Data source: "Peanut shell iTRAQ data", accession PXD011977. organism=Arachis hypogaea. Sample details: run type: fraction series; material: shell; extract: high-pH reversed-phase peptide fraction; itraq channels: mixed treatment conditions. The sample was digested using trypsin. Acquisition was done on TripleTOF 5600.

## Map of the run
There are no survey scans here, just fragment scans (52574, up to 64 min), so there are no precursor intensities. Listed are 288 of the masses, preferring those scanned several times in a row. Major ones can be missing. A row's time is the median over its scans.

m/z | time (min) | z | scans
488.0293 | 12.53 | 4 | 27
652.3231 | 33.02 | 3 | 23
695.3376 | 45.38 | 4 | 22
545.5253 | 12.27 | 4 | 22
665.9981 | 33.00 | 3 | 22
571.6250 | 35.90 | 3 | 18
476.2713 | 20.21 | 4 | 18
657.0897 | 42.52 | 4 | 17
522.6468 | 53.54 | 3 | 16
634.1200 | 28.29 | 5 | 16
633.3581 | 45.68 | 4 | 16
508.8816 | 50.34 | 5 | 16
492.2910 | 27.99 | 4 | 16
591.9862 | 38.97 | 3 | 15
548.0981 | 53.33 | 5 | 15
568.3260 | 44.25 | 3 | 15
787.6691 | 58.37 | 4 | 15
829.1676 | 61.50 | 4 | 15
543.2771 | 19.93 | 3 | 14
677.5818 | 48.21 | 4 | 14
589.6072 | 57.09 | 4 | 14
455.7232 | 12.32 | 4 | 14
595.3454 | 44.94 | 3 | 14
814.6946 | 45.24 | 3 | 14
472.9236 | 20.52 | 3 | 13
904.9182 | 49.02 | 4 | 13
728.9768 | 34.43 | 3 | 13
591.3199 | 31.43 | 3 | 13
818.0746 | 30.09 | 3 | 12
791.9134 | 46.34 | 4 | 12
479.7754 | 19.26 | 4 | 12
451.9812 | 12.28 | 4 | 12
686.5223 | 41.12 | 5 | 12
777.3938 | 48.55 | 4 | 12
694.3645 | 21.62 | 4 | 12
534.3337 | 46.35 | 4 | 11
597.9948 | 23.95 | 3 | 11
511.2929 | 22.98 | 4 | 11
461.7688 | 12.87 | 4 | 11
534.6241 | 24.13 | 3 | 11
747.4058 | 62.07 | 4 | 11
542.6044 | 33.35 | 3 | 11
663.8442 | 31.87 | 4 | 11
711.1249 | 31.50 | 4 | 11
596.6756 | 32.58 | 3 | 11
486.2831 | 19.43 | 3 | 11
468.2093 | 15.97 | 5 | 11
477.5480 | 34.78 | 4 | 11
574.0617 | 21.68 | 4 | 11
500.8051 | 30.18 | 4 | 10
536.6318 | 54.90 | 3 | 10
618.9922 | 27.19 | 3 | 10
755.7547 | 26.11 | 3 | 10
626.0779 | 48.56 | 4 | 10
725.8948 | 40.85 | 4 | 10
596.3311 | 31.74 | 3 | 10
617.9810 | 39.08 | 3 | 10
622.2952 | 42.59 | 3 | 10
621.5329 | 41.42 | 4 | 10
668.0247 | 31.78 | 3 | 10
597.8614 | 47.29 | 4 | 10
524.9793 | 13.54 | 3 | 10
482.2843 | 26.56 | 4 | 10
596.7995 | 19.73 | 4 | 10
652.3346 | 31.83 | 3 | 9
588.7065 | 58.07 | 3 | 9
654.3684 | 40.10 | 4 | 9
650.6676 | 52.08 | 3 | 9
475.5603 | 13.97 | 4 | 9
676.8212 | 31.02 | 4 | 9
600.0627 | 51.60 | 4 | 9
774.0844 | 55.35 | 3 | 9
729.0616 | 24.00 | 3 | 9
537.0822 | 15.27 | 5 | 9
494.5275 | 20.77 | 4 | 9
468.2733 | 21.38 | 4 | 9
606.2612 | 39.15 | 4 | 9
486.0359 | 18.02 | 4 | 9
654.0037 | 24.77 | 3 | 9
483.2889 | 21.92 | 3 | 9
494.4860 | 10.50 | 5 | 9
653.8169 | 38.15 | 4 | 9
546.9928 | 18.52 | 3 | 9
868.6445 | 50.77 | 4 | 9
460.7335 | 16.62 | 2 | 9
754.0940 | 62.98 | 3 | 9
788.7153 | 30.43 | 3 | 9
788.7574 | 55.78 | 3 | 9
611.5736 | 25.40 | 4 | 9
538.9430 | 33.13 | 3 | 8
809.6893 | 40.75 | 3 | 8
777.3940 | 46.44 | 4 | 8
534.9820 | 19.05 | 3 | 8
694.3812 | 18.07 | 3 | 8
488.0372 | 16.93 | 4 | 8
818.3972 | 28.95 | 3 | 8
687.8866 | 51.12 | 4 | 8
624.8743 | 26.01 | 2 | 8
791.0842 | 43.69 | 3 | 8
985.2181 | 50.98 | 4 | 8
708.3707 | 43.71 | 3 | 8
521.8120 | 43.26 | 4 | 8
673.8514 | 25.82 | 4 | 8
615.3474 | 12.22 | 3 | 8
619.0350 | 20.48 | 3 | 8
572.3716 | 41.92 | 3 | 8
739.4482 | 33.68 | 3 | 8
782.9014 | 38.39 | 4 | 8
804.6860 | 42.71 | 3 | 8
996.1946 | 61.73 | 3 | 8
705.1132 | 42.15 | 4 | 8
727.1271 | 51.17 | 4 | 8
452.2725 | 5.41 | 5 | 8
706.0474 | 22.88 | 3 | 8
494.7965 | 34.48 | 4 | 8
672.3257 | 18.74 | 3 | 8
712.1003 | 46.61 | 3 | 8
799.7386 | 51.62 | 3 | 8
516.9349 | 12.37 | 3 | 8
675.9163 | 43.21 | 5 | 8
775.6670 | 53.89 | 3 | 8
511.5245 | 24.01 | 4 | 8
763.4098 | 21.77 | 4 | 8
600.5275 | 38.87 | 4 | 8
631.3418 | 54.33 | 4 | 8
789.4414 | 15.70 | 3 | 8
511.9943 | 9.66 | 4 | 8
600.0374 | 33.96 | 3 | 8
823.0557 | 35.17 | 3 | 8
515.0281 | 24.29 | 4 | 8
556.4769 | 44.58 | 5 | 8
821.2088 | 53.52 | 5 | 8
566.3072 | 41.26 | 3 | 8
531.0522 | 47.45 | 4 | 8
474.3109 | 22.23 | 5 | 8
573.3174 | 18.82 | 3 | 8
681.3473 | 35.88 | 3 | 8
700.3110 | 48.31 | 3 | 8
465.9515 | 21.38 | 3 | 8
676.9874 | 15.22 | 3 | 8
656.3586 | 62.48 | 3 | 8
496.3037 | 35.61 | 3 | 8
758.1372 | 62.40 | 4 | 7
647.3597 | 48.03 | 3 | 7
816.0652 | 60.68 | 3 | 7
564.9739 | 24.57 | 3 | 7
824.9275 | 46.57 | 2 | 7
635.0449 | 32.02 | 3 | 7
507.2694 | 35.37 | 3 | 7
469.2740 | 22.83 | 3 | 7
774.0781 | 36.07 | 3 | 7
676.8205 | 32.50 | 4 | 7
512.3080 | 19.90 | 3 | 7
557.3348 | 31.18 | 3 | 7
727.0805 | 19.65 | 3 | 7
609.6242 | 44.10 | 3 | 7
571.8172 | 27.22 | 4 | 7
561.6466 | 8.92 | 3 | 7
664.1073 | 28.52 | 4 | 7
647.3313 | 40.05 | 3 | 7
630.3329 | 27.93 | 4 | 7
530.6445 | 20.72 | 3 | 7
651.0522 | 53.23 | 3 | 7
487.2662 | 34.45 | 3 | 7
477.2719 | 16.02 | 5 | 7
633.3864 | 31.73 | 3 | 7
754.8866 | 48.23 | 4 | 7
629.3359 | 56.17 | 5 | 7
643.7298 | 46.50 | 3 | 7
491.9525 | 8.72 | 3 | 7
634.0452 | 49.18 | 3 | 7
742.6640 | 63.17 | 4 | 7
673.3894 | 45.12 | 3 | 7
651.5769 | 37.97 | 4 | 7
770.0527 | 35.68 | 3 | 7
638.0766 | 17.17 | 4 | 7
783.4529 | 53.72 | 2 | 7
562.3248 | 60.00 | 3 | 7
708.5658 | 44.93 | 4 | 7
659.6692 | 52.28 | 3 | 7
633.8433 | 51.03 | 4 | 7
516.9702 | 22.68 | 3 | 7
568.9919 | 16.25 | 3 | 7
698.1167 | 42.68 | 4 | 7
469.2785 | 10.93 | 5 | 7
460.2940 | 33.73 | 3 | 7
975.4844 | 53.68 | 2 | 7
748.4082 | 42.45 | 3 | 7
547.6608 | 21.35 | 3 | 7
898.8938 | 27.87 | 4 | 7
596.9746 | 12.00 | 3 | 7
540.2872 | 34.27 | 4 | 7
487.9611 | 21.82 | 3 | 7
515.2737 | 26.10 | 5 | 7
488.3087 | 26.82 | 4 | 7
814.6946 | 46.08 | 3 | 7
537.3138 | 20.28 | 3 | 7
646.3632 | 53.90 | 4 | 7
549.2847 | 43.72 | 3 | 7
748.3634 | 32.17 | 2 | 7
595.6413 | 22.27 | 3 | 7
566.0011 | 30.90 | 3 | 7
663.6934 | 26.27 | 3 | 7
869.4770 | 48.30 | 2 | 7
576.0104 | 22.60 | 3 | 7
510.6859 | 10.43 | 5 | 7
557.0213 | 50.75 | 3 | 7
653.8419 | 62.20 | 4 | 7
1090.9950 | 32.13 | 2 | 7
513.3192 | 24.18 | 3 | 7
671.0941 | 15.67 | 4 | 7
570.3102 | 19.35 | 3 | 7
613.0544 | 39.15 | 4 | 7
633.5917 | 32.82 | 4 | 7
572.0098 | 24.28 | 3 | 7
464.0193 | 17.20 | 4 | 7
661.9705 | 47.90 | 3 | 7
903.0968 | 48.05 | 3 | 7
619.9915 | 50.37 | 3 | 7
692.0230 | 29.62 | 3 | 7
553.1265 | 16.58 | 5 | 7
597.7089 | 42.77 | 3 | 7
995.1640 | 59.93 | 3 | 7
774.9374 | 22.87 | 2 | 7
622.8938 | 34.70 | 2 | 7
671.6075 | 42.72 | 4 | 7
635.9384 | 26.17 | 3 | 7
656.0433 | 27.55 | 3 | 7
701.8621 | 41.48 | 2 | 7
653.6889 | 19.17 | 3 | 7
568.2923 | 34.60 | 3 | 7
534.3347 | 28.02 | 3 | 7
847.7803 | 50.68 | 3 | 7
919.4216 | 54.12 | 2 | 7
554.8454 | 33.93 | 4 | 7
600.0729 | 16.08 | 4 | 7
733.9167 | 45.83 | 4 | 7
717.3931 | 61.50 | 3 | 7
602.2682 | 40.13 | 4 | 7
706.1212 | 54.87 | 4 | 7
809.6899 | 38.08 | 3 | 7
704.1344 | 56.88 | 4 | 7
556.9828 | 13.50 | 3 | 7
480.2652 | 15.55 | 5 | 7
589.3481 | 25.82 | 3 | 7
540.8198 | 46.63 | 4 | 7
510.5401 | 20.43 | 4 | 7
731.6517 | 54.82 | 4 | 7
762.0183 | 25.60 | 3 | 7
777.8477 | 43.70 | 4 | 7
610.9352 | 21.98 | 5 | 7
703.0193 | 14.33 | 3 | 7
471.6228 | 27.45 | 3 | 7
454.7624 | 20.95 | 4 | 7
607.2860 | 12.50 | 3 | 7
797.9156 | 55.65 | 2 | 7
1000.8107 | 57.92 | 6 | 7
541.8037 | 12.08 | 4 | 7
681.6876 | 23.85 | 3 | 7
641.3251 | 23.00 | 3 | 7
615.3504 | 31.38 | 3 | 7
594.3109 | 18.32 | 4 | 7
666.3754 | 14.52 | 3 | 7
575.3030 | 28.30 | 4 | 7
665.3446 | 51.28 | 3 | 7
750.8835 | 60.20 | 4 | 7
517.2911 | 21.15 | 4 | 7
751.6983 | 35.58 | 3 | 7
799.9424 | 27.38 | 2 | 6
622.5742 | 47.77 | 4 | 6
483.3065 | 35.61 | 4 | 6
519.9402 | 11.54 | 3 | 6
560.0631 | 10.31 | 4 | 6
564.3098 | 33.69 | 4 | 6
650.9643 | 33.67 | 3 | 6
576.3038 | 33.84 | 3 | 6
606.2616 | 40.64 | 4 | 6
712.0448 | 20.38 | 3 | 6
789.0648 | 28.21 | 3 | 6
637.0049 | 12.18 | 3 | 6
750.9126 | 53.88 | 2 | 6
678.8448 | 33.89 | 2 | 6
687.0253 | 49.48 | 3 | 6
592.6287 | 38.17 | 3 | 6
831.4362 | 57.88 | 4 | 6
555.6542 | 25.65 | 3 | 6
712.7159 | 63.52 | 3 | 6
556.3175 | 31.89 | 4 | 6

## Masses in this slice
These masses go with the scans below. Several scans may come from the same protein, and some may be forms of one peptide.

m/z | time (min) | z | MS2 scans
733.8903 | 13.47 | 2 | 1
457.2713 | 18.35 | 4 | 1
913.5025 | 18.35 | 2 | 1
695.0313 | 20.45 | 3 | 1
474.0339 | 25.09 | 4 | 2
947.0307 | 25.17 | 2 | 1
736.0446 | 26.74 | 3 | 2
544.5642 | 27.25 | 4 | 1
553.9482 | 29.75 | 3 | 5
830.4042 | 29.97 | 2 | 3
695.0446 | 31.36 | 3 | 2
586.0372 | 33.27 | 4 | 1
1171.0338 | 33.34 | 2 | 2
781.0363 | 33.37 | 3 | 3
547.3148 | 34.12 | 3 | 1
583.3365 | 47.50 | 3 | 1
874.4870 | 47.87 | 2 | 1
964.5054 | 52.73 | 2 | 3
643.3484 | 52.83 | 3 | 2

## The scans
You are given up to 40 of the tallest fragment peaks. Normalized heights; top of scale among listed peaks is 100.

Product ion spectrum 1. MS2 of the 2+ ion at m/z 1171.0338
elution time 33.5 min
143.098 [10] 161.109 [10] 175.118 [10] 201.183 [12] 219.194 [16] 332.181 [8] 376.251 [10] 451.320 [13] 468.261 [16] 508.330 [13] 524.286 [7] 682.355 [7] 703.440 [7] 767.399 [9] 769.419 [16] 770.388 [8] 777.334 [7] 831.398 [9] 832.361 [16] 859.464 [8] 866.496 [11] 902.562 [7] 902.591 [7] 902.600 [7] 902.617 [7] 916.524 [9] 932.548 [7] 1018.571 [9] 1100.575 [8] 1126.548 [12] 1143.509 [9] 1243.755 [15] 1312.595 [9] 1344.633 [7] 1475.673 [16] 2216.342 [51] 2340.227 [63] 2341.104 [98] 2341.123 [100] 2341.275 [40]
Likeliest peptide: [iTRAQ8plex]-YGNQVYADELDSLYGSSR
Posterior probability: 0.90
Fragment annotation: precursor = 2341.123; y13 = 1475.673; y10 = 1126.548; y1 = 175.118; b4 = 767.399; y12 = 1312.595; b7 = 1100.575; b9 = 1344.633; y6 = 682.355

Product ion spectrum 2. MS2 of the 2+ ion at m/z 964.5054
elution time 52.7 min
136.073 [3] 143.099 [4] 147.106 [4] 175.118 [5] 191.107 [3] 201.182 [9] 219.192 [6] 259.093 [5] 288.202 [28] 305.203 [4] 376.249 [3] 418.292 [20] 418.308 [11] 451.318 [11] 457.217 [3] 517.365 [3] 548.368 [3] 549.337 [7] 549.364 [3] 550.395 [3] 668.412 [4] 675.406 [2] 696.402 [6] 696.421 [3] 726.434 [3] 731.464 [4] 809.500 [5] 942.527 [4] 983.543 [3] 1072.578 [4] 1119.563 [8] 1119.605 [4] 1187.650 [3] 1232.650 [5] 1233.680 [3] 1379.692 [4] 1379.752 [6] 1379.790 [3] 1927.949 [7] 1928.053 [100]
Likeliest peptide: [iTRAQ8plex]-LMFLTETGAGSLDLR
Posterior probability: 0.90
Fragment annotation: precursor = 1928.053; y2 = 288.202; b1 = 418.292; y11 = 1119.563; b2 = 549.337; b3 = 696.402; b4 = 809.500; y12 = 1232.650; y1 = 175.118; a3 = 668.412; y13 = 1379.692

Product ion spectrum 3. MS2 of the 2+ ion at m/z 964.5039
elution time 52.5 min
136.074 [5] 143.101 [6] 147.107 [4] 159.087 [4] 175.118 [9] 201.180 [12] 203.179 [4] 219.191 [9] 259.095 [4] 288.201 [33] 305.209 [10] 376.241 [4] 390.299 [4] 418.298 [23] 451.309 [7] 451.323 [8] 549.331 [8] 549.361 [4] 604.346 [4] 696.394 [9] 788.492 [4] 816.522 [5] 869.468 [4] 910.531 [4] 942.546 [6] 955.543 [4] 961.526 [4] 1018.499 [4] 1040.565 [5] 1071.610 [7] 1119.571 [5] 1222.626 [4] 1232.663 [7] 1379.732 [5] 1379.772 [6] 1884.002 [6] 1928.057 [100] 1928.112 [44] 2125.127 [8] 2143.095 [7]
The same precursor as scan 2 and at about the same time. Recurring here: scan 2's b1, b2, b3, y1, y2, y11 and y12.
Likeliest peptide: [iTRAQ8plex]-LMFLTETGAGSLDLR
Posterior probability: 0.99
Fragment annotation: y2 = 288.201; b1 = 418.298; cleaved tag = 305.209; y1 = 175.118; b3 = 696.394; b2 = 549.331; y12 = 1232.663; y13 = 1379.732; y11 = 1119.571; a1 = 390.299; b5 = 910.531; y10 = 1018.499

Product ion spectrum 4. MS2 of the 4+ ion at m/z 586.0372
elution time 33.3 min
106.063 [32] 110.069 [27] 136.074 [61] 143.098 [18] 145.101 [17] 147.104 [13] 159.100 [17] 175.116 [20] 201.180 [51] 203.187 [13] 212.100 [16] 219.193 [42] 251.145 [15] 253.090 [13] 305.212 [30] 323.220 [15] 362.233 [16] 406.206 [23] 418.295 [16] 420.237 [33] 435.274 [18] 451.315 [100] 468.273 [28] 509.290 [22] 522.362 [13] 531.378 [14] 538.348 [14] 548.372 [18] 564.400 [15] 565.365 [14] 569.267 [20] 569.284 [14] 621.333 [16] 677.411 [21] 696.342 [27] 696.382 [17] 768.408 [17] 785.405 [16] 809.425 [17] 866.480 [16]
Likeliest peptide: [iTRAQ8plex]-YGNQVYADELDSLYGSSR
Posterior probability: 0.90
Fragment annotation: immonium Y = 136.074; cleaved tag = 305.212; b1 = 468.273; y4 = 406.206; y5 = 569.267; y1 = 175.116; b3-H2O = 621.333; b5 = 866.480

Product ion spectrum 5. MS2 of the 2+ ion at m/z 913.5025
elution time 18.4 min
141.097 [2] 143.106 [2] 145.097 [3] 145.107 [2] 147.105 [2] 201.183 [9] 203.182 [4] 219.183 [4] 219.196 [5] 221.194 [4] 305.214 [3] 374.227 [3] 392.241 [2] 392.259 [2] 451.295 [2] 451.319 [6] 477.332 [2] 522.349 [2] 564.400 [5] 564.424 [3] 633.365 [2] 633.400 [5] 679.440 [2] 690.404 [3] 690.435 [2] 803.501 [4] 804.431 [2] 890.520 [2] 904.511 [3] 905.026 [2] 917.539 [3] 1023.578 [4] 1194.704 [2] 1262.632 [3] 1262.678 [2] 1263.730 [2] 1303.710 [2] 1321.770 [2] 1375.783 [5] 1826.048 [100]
Likeliest peptide: [iTRAQ8plex]-SLQGINTEDLK[iTRAQ8plex]
Posterior probability: 0.99
Fragment annotation: precursor = 1826.048; y1 = 451.319; b3 = 633.400; y2 = 564.400; b5 = 803.501; y6 = 1023.578; b6 = 917.539; b9 = 1262.632; precursor-H2O²⁺ = 904.511; b4 = 690.404; cleaved tag = 305.214; b1 = 392.241; y3 = 679.440; a2 = 477.332; precursor-NH3²⁺ = 905.026; y9-H2O = 1303.710

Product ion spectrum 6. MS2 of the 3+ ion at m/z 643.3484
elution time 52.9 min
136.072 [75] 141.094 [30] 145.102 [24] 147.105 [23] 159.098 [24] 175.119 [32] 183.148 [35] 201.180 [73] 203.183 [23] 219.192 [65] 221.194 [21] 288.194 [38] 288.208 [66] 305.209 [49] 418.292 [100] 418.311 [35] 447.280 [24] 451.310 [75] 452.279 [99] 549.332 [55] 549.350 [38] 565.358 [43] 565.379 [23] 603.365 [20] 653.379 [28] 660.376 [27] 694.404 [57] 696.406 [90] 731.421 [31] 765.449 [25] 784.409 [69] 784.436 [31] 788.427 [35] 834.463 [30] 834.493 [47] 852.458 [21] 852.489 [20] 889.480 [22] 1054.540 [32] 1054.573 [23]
The same neutral mass as scan 2, at another charge and at about the same time. Shared peaks include that scan's b1, b2, b3, y1 and y2.
Likeliest peptide: [iTRAQ8plex]-LMFLTETGAGSLDLR
Posterior probability: 0.99
Fragment annotation: b1 = 418.292; b3 = 696.406; y2 = 288.208; b2 = 549.332; y8 = 788.427; y1 = 175.119; y6 = 660.376; y9 = 889.480

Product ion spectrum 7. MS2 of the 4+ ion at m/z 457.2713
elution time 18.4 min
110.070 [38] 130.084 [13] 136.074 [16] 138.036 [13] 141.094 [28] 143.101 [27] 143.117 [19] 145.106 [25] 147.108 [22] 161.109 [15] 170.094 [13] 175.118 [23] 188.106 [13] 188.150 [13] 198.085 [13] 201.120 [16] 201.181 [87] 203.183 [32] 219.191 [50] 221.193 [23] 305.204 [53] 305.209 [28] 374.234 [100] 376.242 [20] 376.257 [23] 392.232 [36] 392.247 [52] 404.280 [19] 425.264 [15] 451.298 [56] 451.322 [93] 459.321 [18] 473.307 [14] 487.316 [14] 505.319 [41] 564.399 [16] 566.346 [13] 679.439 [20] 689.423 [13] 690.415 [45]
The same neutral mass as scan 5, at another charge and at about the same time. The peaks in common include that scan's b1, b4, y1, y2 and y3.
Likeliest peptide: [iTRAQ8plex]-SLQGINTEDLK[iTRAQ8plex]
Posterior probability: 0.99
Fragment annotation: y1 = 451.322; b1 = 392.247; b4 = 690.415; b2 = 505.319; y3 = 679.439; y2 = 564.399; b2-H2O = 487.316

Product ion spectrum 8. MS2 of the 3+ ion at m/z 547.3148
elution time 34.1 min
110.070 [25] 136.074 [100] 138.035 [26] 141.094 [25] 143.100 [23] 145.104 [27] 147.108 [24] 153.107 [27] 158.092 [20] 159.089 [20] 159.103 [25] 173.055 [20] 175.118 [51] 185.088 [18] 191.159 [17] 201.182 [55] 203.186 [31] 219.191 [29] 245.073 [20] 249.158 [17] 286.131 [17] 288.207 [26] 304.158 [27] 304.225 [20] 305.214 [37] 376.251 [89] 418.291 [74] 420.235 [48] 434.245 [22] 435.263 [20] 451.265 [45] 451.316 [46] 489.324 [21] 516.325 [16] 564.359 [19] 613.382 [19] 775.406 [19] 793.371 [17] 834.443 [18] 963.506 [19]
Likeliest peptide: [iTRAQ8plex]-ALTEDELIYLR
Posterior probability: 0.99
Fragment annotation: immonium Y = 136.074; b1 = 376.251; y1 = 175.118; y3 = 451.265; cleaved tag = 305.214; y2 = 288.207; y3-NH3 = 434.245; y1-NH3 = 158.092; y4 = 564.359; b6 = 963.506; b5 = 834.443

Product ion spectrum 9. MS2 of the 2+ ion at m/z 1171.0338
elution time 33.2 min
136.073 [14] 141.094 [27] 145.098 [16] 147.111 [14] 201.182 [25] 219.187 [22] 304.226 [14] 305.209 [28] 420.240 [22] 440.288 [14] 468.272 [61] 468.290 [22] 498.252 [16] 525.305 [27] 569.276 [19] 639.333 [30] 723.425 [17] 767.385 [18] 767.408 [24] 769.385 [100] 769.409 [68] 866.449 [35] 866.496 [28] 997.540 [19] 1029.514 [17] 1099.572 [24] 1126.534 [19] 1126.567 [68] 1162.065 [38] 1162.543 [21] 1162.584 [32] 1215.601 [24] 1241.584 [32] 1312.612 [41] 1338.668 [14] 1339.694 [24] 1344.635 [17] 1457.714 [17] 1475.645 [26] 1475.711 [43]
Same precursor as scan 1 and at about the same time. Shared peaks include that scan's b4, b9, y10, y12 and y13.
Likeliest peptide: [iTRAQ8plex]-YGNQVYADELDSLYGSSR
Posterior probability: 0.99
Fragment annotation: y7 = 769.385; b1 = 468.272; y12 = 1312.612; precursor-H2O²⁺ = 1162.065; y11 = 1241.584; b3 = 639.333; b2 = 525.305; y13 = 1475.645; b8 = 1215.601; b4 = 767.408; precursor-NH3²⁺ = 1162.543; y10 = 1126.534; y5 = 569.276; b10 = 1457.714; b6 = 1029.514; b9 = 1344.635; immonium Y = 136.073; a1 = 440.288

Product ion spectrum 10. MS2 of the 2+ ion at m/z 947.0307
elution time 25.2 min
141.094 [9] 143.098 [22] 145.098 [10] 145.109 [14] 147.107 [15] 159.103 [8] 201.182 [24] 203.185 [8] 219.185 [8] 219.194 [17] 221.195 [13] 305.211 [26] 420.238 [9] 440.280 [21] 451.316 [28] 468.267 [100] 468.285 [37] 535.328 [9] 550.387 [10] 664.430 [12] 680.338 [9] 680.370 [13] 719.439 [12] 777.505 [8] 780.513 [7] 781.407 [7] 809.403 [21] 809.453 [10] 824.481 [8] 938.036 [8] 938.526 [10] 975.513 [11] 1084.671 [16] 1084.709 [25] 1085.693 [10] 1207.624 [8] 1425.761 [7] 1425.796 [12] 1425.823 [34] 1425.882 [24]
Likeliest peptide: [iTRAQ8plex]-YPDEPPLLNVK[iTRAQ8plex]
Posterior probability: 0.99
Fragment annotation: b1 = 468.285; y10 = 1425.823; y1 = 451.316; cleaved tag = 305.211; y7 = 1084.709; b4 = 809.403; a1 = 440.280; y3 = 664.430; y2 = 550.387; precursor-NH3²⁺ = 938.526; internal PPLLN = 535.328; y4 = 777.505; precursor-H2O²⁺ = 938.036; a4 = 781.407; b10-NH3 = 1425.761

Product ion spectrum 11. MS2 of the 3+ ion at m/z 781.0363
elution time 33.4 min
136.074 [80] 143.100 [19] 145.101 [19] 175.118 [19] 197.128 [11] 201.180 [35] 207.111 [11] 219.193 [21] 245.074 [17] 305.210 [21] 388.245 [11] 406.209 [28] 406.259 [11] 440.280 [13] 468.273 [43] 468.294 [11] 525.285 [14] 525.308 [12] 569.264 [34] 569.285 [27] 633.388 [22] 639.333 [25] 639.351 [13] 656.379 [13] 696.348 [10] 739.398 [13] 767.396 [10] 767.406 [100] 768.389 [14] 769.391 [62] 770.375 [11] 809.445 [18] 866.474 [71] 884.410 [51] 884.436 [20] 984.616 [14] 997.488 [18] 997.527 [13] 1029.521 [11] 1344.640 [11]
The same neutral mass as scan 4, at another charge and at about the same time. Shared peaks include that scan's b1, b5, y1, y4 and y5.
Likeliest peptide: [iTRAQ8plex]-YGNQVYADELDSLYGSSR
Posterior probability: 0.99
Fragment annotation: immonium Y = 136.074; b5 = 866.474; y7 = 769.391; y8 = 884.410; b1 = 468.273; y5 = 569.264; y4 = 406.209; b3 = 639.333; cleaved tag = 305.210; y1 = 175.118; y9 = 997.488; internal DE = 245.074; a4 = 739.398; a1 = 440.280; b2 = 525.308; b6 = 1029.521; b9 = 1344.640; b4 = 767.396

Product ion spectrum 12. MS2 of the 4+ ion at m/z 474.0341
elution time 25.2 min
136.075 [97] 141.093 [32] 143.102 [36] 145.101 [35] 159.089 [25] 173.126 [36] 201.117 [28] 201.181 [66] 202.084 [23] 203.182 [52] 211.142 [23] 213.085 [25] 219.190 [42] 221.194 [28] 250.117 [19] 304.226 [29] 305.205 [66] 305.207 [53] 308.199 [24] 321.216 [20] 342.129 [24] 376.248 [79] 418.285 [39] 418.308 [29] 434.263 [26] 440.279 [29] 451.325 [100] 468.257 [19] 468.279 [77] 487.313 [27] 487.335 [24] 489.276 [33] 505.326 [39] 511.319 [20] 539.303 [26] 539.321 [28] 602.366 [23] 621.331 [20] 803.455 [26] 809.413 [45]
Same neutral mass as scan 10, at another charge and at about the same time. Recurring here: scan 10's b1, b4 and y1.
Likeliest peptide: [iTRAQ8plex]-YPDEPPLLNVK[iTRAQ8plex]
Posterior probability: 0.90
Fragment annotation: y1 = 451.325; immonium Y = 136.075; b1 = 468.279; b4 = 809.413; a1 = 440.279; internal PDE = 342.129; internal PPL = 308.199

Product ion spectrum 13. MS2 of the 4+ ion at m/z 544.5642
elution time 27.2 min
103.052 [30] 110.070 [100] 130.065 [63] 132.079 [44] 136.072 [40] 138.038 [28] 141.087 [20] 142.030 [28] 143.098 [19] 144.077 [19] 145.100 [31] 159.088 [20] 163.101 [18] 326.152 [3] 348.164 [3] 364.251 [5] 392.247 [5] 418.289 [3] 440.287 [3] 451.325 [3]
Likeliest peptide: none found

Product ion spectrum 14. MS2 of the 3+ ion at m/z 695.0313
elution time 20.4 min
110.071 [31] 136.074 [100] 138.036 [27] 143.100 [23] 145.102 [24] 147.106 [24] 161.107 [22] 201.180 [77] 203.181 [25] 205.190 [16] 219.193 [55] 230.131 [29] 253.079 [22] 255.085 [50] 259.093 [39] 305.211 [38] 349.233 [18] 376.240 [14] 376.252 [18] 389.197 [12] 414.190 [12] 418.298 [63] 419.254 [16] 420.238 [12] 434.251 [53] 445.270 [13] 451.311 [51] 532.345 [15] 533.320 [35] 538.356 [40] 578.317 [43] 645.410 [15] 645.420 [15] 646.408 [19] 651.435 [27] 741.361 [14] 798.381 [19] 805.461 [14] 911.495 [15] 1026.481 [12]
Likeliest peptide: [iTRAQ8plex]-ASN[Deamidated]YGLDQNYLSK[iTRAQ8plex] selected as M+1
Posterior probability: 0.75
Not ruled out: [iTRAQ8plex]-ASN[Deamidated]YGLDQN[Deamidated]YLSK[iTRAQ8plex] (confidence 0.10); other (confidence 0.15)
Fragment annotation (top candidate): immonium Y = 136.074; y1 = 451.311; b3 = 578.317; y2 = 538.356; cleaved tag = 305.211; y3 = 651.435; b5 = 798.381; b1 = 376.252; b6 = 911.495; b4 = 741.361; b2-H2O = 445.270

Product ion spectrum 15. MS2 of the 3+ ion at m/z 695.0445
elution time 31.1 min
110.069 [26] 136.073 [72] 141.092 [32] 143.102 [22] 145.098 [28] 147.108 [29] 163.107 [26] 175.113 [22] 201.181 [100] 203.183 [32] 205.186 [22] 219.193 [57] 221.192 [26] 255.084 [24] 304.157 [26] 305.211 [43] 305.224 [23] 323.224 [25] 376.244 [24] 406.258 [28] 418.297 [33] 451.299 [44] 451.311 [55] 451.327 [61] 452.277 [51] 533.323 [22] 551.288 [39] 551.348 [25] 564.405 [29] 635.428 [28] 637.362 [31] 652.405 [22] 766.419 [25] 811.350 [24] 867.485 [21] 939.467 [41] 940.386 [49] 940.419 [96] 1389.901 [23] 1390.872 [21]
Likeliest peptide: [iTRAQ8plex]-MDMEEPVALQAIK[iTRAQ8plex]
Posterior probability: 0.99
Fragment annotation: b5 = 940.419; y1 = 451.311; cleaved tag = 305.211; b2 = 551.288; y2 = 564.405; y3 = 635.428; b4 = 811.350

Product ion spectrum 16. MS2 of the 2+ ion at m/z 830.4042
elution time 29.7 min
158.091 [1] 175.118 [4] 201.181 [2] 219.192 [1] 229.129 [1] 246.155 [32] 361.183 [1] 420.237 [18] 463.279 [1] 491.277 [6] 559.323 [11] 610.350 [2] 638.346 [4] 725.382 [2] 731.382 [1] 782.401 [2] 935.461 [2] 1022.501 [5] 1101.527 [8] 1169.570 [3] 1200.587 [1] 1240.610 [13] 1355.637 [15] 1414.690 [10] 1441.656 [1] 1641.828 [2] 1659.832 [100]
Likeliest peptide: [iTRAQ8plex]-DAFSGFGDVVDAR
Posterior probability: 0.99
Fragment annotation: precursor = 1659.832; y2 = 246.155; b1 = 420.237; y12 = 1240.610; y5 = 559.323; b11 = 1414.690; b8 = 1101.527; b2 = 491.277; y10 = 1022.501; b3 = 638.346; y1 = 175.118; y11 = 1169.570; y9 = 935.461; b4 = 725.382; b5 = 782.401; a3 = 610.350; y2-NH3 = 229.129; y1-NH3 = 158.091; y7 = 731.382; b9 = 1200.587; a2 = 463.279; y3 = 361.183

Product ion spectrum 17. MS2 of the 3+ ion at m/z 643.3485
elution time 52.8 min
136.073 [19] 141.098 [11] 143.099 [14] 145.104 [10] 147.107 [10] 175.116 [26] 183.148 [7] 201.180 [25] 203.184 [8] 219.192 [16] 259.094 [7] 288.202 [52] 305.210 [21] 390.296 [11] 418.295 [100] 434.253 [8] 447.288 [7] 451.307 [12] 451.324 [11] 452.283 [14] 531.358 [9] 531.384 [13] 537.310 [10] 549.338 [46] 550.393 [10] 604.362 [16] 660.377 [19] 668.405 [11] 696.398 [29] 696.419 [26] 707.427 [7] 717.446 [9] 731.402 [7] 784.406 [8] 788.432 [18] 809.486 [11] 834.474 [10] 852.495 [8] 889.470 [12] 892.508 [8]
The same precursor as scan 6 and at about the same time. Shared peaks include that scan's b1, b2, b3, y1, y2, y6, y8 and y9.
Likeliest peptide: [iTRAQ8plex]-LMFLTETGAGSLDLR
Posterior probability: 0.99
Fragment annotation: b1 = 418.295; y2 = 288.202; b2 = 549.338; b3 = 696.398; y1 = 175.116; cleaved tag = 305.210; y6 = 660.377; y8 = 788.432; y9 = 889.470; b4 = 809.486; a1 = 390.296; a3 = 668.405; y7 = 731.402

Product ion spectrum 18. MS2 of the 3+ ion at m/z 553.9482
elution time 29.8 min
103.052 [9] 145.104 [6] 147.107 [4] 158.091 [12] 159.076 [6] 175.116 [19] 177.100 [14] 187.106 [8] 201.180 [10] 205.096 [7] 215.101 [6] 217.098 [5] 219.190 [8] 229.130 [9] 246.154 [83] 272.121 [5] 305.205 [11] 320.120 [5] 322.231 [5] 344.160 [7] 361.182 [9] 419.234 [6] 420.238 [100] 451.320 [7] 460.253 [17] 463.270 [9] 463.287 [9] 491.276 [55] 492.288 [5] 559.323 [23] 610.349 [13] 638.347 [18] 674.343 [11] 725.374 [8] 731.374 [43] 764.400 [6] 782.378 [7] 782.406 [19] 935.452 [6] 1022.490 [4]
Same neutral mass as scan 16, in a different charge state and at about the same time. Shared peaks include that scan's b5, y1, y2, y3, y5, y7, y9 and y10.
Likeliest peptide: [iTRAQ8plex]-DAFSGFGDVVDAR
Posterior probability: 0.99
Fragment annotation: b1 = 420.238; y2 = 246.154; b2 = 491.276; y7 = 731.374; y5 = 559.323; b5 = 782.406; y1 = 175.116; b3 = 638.347; y4 = 460.253; internal GF-CO = 177.100; a3 = 610.349; y1-NH3 = 158.091; y6 = 674.343; a2 = 463.287; y3 = 361.182; y2-NH3 = 229.130; internal DV-CO = 187.106; b4 = 725.374; internal GF = 205.096; y3-NH3 = 344.160; internal DV = 215.101; b5-H2O = 764.400; y9 = 935.452; internal GDV = 272.121; y10 = 1022.490

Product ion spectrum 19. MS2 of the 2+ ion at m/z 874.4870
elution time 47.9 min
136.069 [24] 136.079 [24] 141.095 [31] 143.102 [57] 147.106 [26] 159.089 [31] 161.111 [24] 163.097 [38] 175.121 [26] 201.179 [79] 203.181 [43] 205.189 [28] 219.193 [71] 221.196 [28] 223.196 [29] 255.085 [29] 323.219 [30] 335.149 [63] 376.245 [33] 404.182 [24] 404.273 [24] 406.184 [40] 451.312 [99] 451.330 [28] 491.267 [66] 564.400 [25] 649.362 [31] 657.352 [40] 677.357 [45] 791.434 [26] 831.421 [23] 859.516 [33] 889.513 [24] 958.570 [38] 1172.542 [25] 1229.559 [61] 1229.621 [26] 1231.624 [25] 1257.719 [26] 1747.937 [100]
Likeliest peptide: [iTRAQ8plex]-ADWLVFNFK[iTRAQ8plex]
Posterior probability: 0.99
Fragment annotation: y1 = 451.312; b2 = 491.267; b3 = 677.357; y5 = 958.570; b1 = 376.245; a3 = 649.362; immonium W = 159.089; y7 = 1257.719; b5 = 889.513

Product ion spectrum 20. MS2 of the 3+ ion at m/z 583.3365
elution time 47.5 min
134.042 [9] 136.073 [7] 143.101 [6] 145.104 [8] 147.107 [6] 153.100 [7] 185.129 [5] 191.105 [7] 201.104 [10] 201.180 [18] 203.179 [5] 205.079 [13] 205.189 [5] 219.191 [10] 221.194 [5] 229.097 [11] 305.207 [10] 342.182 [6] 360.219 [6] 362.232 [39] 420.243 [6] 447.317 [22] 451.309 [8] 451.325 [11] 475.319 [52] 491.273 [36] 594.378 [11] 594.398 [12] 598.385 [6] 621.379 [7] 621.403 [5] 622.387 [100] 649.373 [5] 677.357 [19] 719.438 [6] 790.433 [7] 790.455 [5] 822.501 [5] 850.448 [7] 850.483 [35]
Likeliest peptide: [iTRAQ8plex]-ADWLVFNFK[iTRAQ8plex]
Posterior probability: 0.90
Fragment annotation: b2 = 491.273; b3 = 677.357; y1 = 451.325; b4 = 790.433; y2 = 598.385; a3 = 649.373

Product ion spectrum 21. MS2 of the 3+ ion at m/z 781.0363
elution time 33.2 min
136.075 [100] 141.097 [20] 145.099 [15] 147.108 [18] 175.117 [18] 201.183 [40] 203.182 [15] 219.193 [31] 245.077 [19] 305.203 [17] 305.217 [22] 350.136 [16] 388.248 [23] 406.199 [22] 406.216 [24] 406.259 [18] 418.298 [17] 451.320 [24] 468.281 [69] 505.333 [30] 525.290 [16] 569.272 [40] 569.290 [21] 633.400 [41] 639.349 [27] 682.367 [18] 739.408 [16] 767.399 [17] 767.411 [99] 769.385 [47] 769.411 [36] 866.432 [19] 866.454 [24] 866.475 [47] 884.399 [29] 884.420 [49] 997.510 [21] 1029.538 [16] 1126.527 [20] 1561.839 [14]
Same precursor as scan 11 and at about the same time. Shared peaks include that scan's b5, b6, y1, y4, y5, y7, y8 and y9.
Likeliest peptide: [iTRAQ8plex]-YGNQVYADELDSLYGSSR
Posterior probability: 0.99
Fragment annotation: immonium Y = 136.075; b1 = 468.281; y8 = 884.420; y7 = 769.385; b5 = 866.475; y5 = 569.272; b3 = 639.349; cleaved tag = 305.217; y4 = 406.199; y9 = 997.510; y10 = 1126.527; internal DE = 245.077; y6 = 682.367; y1 = 175.117; b4 = 767.399; b6 = 1029.538; a4 = 739.408; internal YAD = 350.136; b2 = 525.290

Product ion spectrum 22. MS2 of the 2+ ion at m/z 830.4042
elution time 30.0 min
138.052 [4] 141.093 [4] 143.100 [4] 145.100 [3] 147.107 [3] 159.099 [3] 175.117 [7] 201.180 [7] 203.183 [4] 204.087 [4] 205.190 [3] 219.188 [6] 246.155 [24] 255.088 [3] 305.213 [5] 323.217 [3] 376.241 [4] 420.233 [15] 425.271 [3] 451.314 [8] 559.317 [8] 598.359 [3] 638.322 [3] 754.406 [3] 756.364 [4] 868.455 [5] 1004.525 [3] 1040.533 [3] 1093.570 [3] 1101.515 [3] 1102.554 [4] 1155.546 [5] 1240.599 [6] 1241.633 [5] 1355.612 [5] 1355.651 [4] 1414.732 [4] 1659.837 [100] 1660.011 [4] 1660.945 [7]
The same precursor as scan 16 and at about the same time. The peaks in common include that scan's b1, b8, y1, y2, y5 and y12.
Likeliest peptide: [iTRAQ8plex]-DAFSGFGDVVDAR
Posterior probability: 0.90
Fragment annotation: y2 = 246.155; b1 = 420.233; y5 = 559.317; y1 = 175.117; y12 = 1240.599; cleaved tag = 305.213; b8 = 1101.515

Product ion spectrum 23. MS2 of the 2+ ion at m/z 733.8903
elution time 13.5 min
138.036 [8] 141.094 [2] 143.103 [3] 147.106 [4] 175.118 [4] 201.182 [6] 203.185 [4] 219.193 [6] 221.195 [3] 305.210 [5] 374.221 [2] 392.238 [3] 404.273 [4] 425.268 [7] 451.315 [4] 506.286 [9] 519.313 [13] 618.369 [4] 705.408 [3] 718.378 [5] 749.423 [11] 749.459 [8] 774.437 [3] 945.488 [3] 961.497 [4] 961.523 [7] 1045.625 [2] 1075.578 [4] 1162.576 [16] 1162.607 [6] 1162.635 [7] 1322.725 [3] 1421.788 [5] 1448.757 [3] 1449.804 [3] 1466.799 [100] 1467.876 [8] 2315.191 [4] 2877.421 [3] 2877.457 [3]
Likeliest peptide: [iTRAQ8plex]-SNPDGVAVTFR
Posterior probability: 0.90
Fragment annotation: y7 = 749.423; b2 = 506.286; y9 = 961.523; b4 = 718.378; cleaved tag = 305.210; y1 = 175.118; b7 = 945.488; b1 = 392.238

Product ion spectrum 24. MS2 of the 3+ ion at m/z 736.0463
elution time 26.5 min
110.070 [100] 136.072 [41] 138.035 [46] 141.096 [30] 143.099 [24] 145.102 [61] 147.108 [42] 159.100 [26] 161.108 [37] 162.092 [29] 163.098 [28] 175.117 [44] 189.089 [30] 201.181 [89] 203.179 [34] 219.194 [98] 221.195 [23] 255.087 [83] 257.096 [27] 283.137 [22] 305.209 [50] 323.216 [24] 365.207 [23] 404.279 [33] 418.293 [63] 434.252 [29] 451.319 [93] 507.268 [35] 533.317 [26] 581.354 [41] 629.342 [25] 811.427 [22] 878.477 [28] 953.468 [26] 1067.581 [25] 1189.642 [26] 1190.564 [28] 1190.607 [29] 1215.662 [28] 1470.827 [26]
Likeliest peptide: no confident match

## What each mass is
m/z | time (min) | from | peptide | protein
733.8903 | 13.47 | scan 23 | [iTRAQ8plex]-SNPDGVAVTFR | CENP-V/GFA domain-containing protein (A0A445DQE9)
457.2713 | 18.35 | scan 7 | [iTRAQ8plex]-SLQGINTEDLK[iTRAQ8plex] | RWD domain-containing protein (A0A6B9V3T5)
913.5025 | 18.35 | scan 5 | [iTRAQ8plex]-SLQGINTEDLK[iTRAQ8plex] | RWD domain-containing protein (A0A6B9V3T5)
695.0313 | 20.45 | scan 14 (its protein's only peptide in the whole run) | [iTRAQ8plex]-ASN[Deamidated]YGLDQNYLSK[iTRAQ8plex] selected as M+1 (modification uncertain) | HpcH/HpaI aldolase/citrate lyase domain-containing protein (A0A444ZBE2) (rests on one peptide)
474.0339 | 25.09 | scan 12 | [iTRAQ8plex]-YPDEPPLLNVK[iTRAQ8plex] | RWD domain-containing protein (A0A6B9V3T5)
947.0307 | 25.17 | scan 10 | [iTRAQ8plex]-YPDEPPLLNVK[iTRAQ8plex] | RWD domain-containing protein (A0A6B9V3T5)
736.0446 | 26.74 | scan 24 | unknown | -
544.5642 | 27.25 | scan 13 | unknown | -
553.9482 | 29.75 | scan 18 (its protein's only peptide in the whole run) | [iTRAQ8plex]-DAFSGFGDVVDAR | RRM domain-containing protein (A0A445DKG9) (rests on one peptide)
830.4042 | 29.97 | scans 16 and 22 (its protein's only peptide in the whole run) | [iTRAQ8plex]-DAFSGFGDVVDAR | RRM domain-containing protein (A0A445DKG9) (rests on one peptide)
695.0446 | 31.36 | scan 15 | [iTRAQ8plex]-MDMEEPVALQAIK[iTRAQ8plex] | Uncharacterized protein (A0A444YWS5)
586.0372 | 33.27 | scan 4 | [iTRAQ8plex]-YGNQVYADELDSLYGSSR | GATA
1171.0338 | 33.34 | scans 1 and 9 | [iTRAQ8plex]-YGNQVYADELDSLYGSSR | GATA
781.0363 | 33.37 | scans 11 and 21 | [iTRAQ8plex]-YGNQVYADELDSLYGSSR | GATA
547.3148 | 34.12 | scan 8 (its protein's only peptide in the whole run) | [iTRAQ8plex]-ALTEDELIYLR | non-specific serine/threonine protein kinase (A0A445B6H2) (rests on one peptide)
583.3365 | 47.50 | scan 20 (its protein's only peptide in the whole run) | [iTRAQ8plex]-ADWLVFNFK[iTRAQ8plex] | phosphoserine phosphatase (A0A444X7N1) (rests on one peptide)
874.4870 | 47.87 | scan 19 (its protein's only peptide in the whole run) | [iTRAQ8plex]-ADWLVFNFK[iTRAQ8plex] | phosphoserine phosphatase (A0A444X7N1) (rests on one peptide)
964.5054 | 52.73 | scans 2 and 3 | [iTRAQ8plex]-LMFLTETGAGSLDLR | Uncharacterized protein (A0A444YWS5)
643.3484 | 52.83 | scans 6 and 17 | [iTRAQ8plex]-LMFLTETGAGSLDLR | Uncharacterized protein (A0A444YWS5)

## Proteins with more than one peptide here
- Scans 2, 3, 6, 15 and 17: 2 peptides of Uncharacterized protein (Ahy_B06g086101, A0A444YWS5). These scans cover residues 328-342 and 403-415 of its 658 residues.
- Scans 5, 7, 10 and 12: 2 peptides of RWD domain-containing protein (DS421_19g640860, A0A6B9V3T5). These scans cover residues 71-92 of its 252 residues.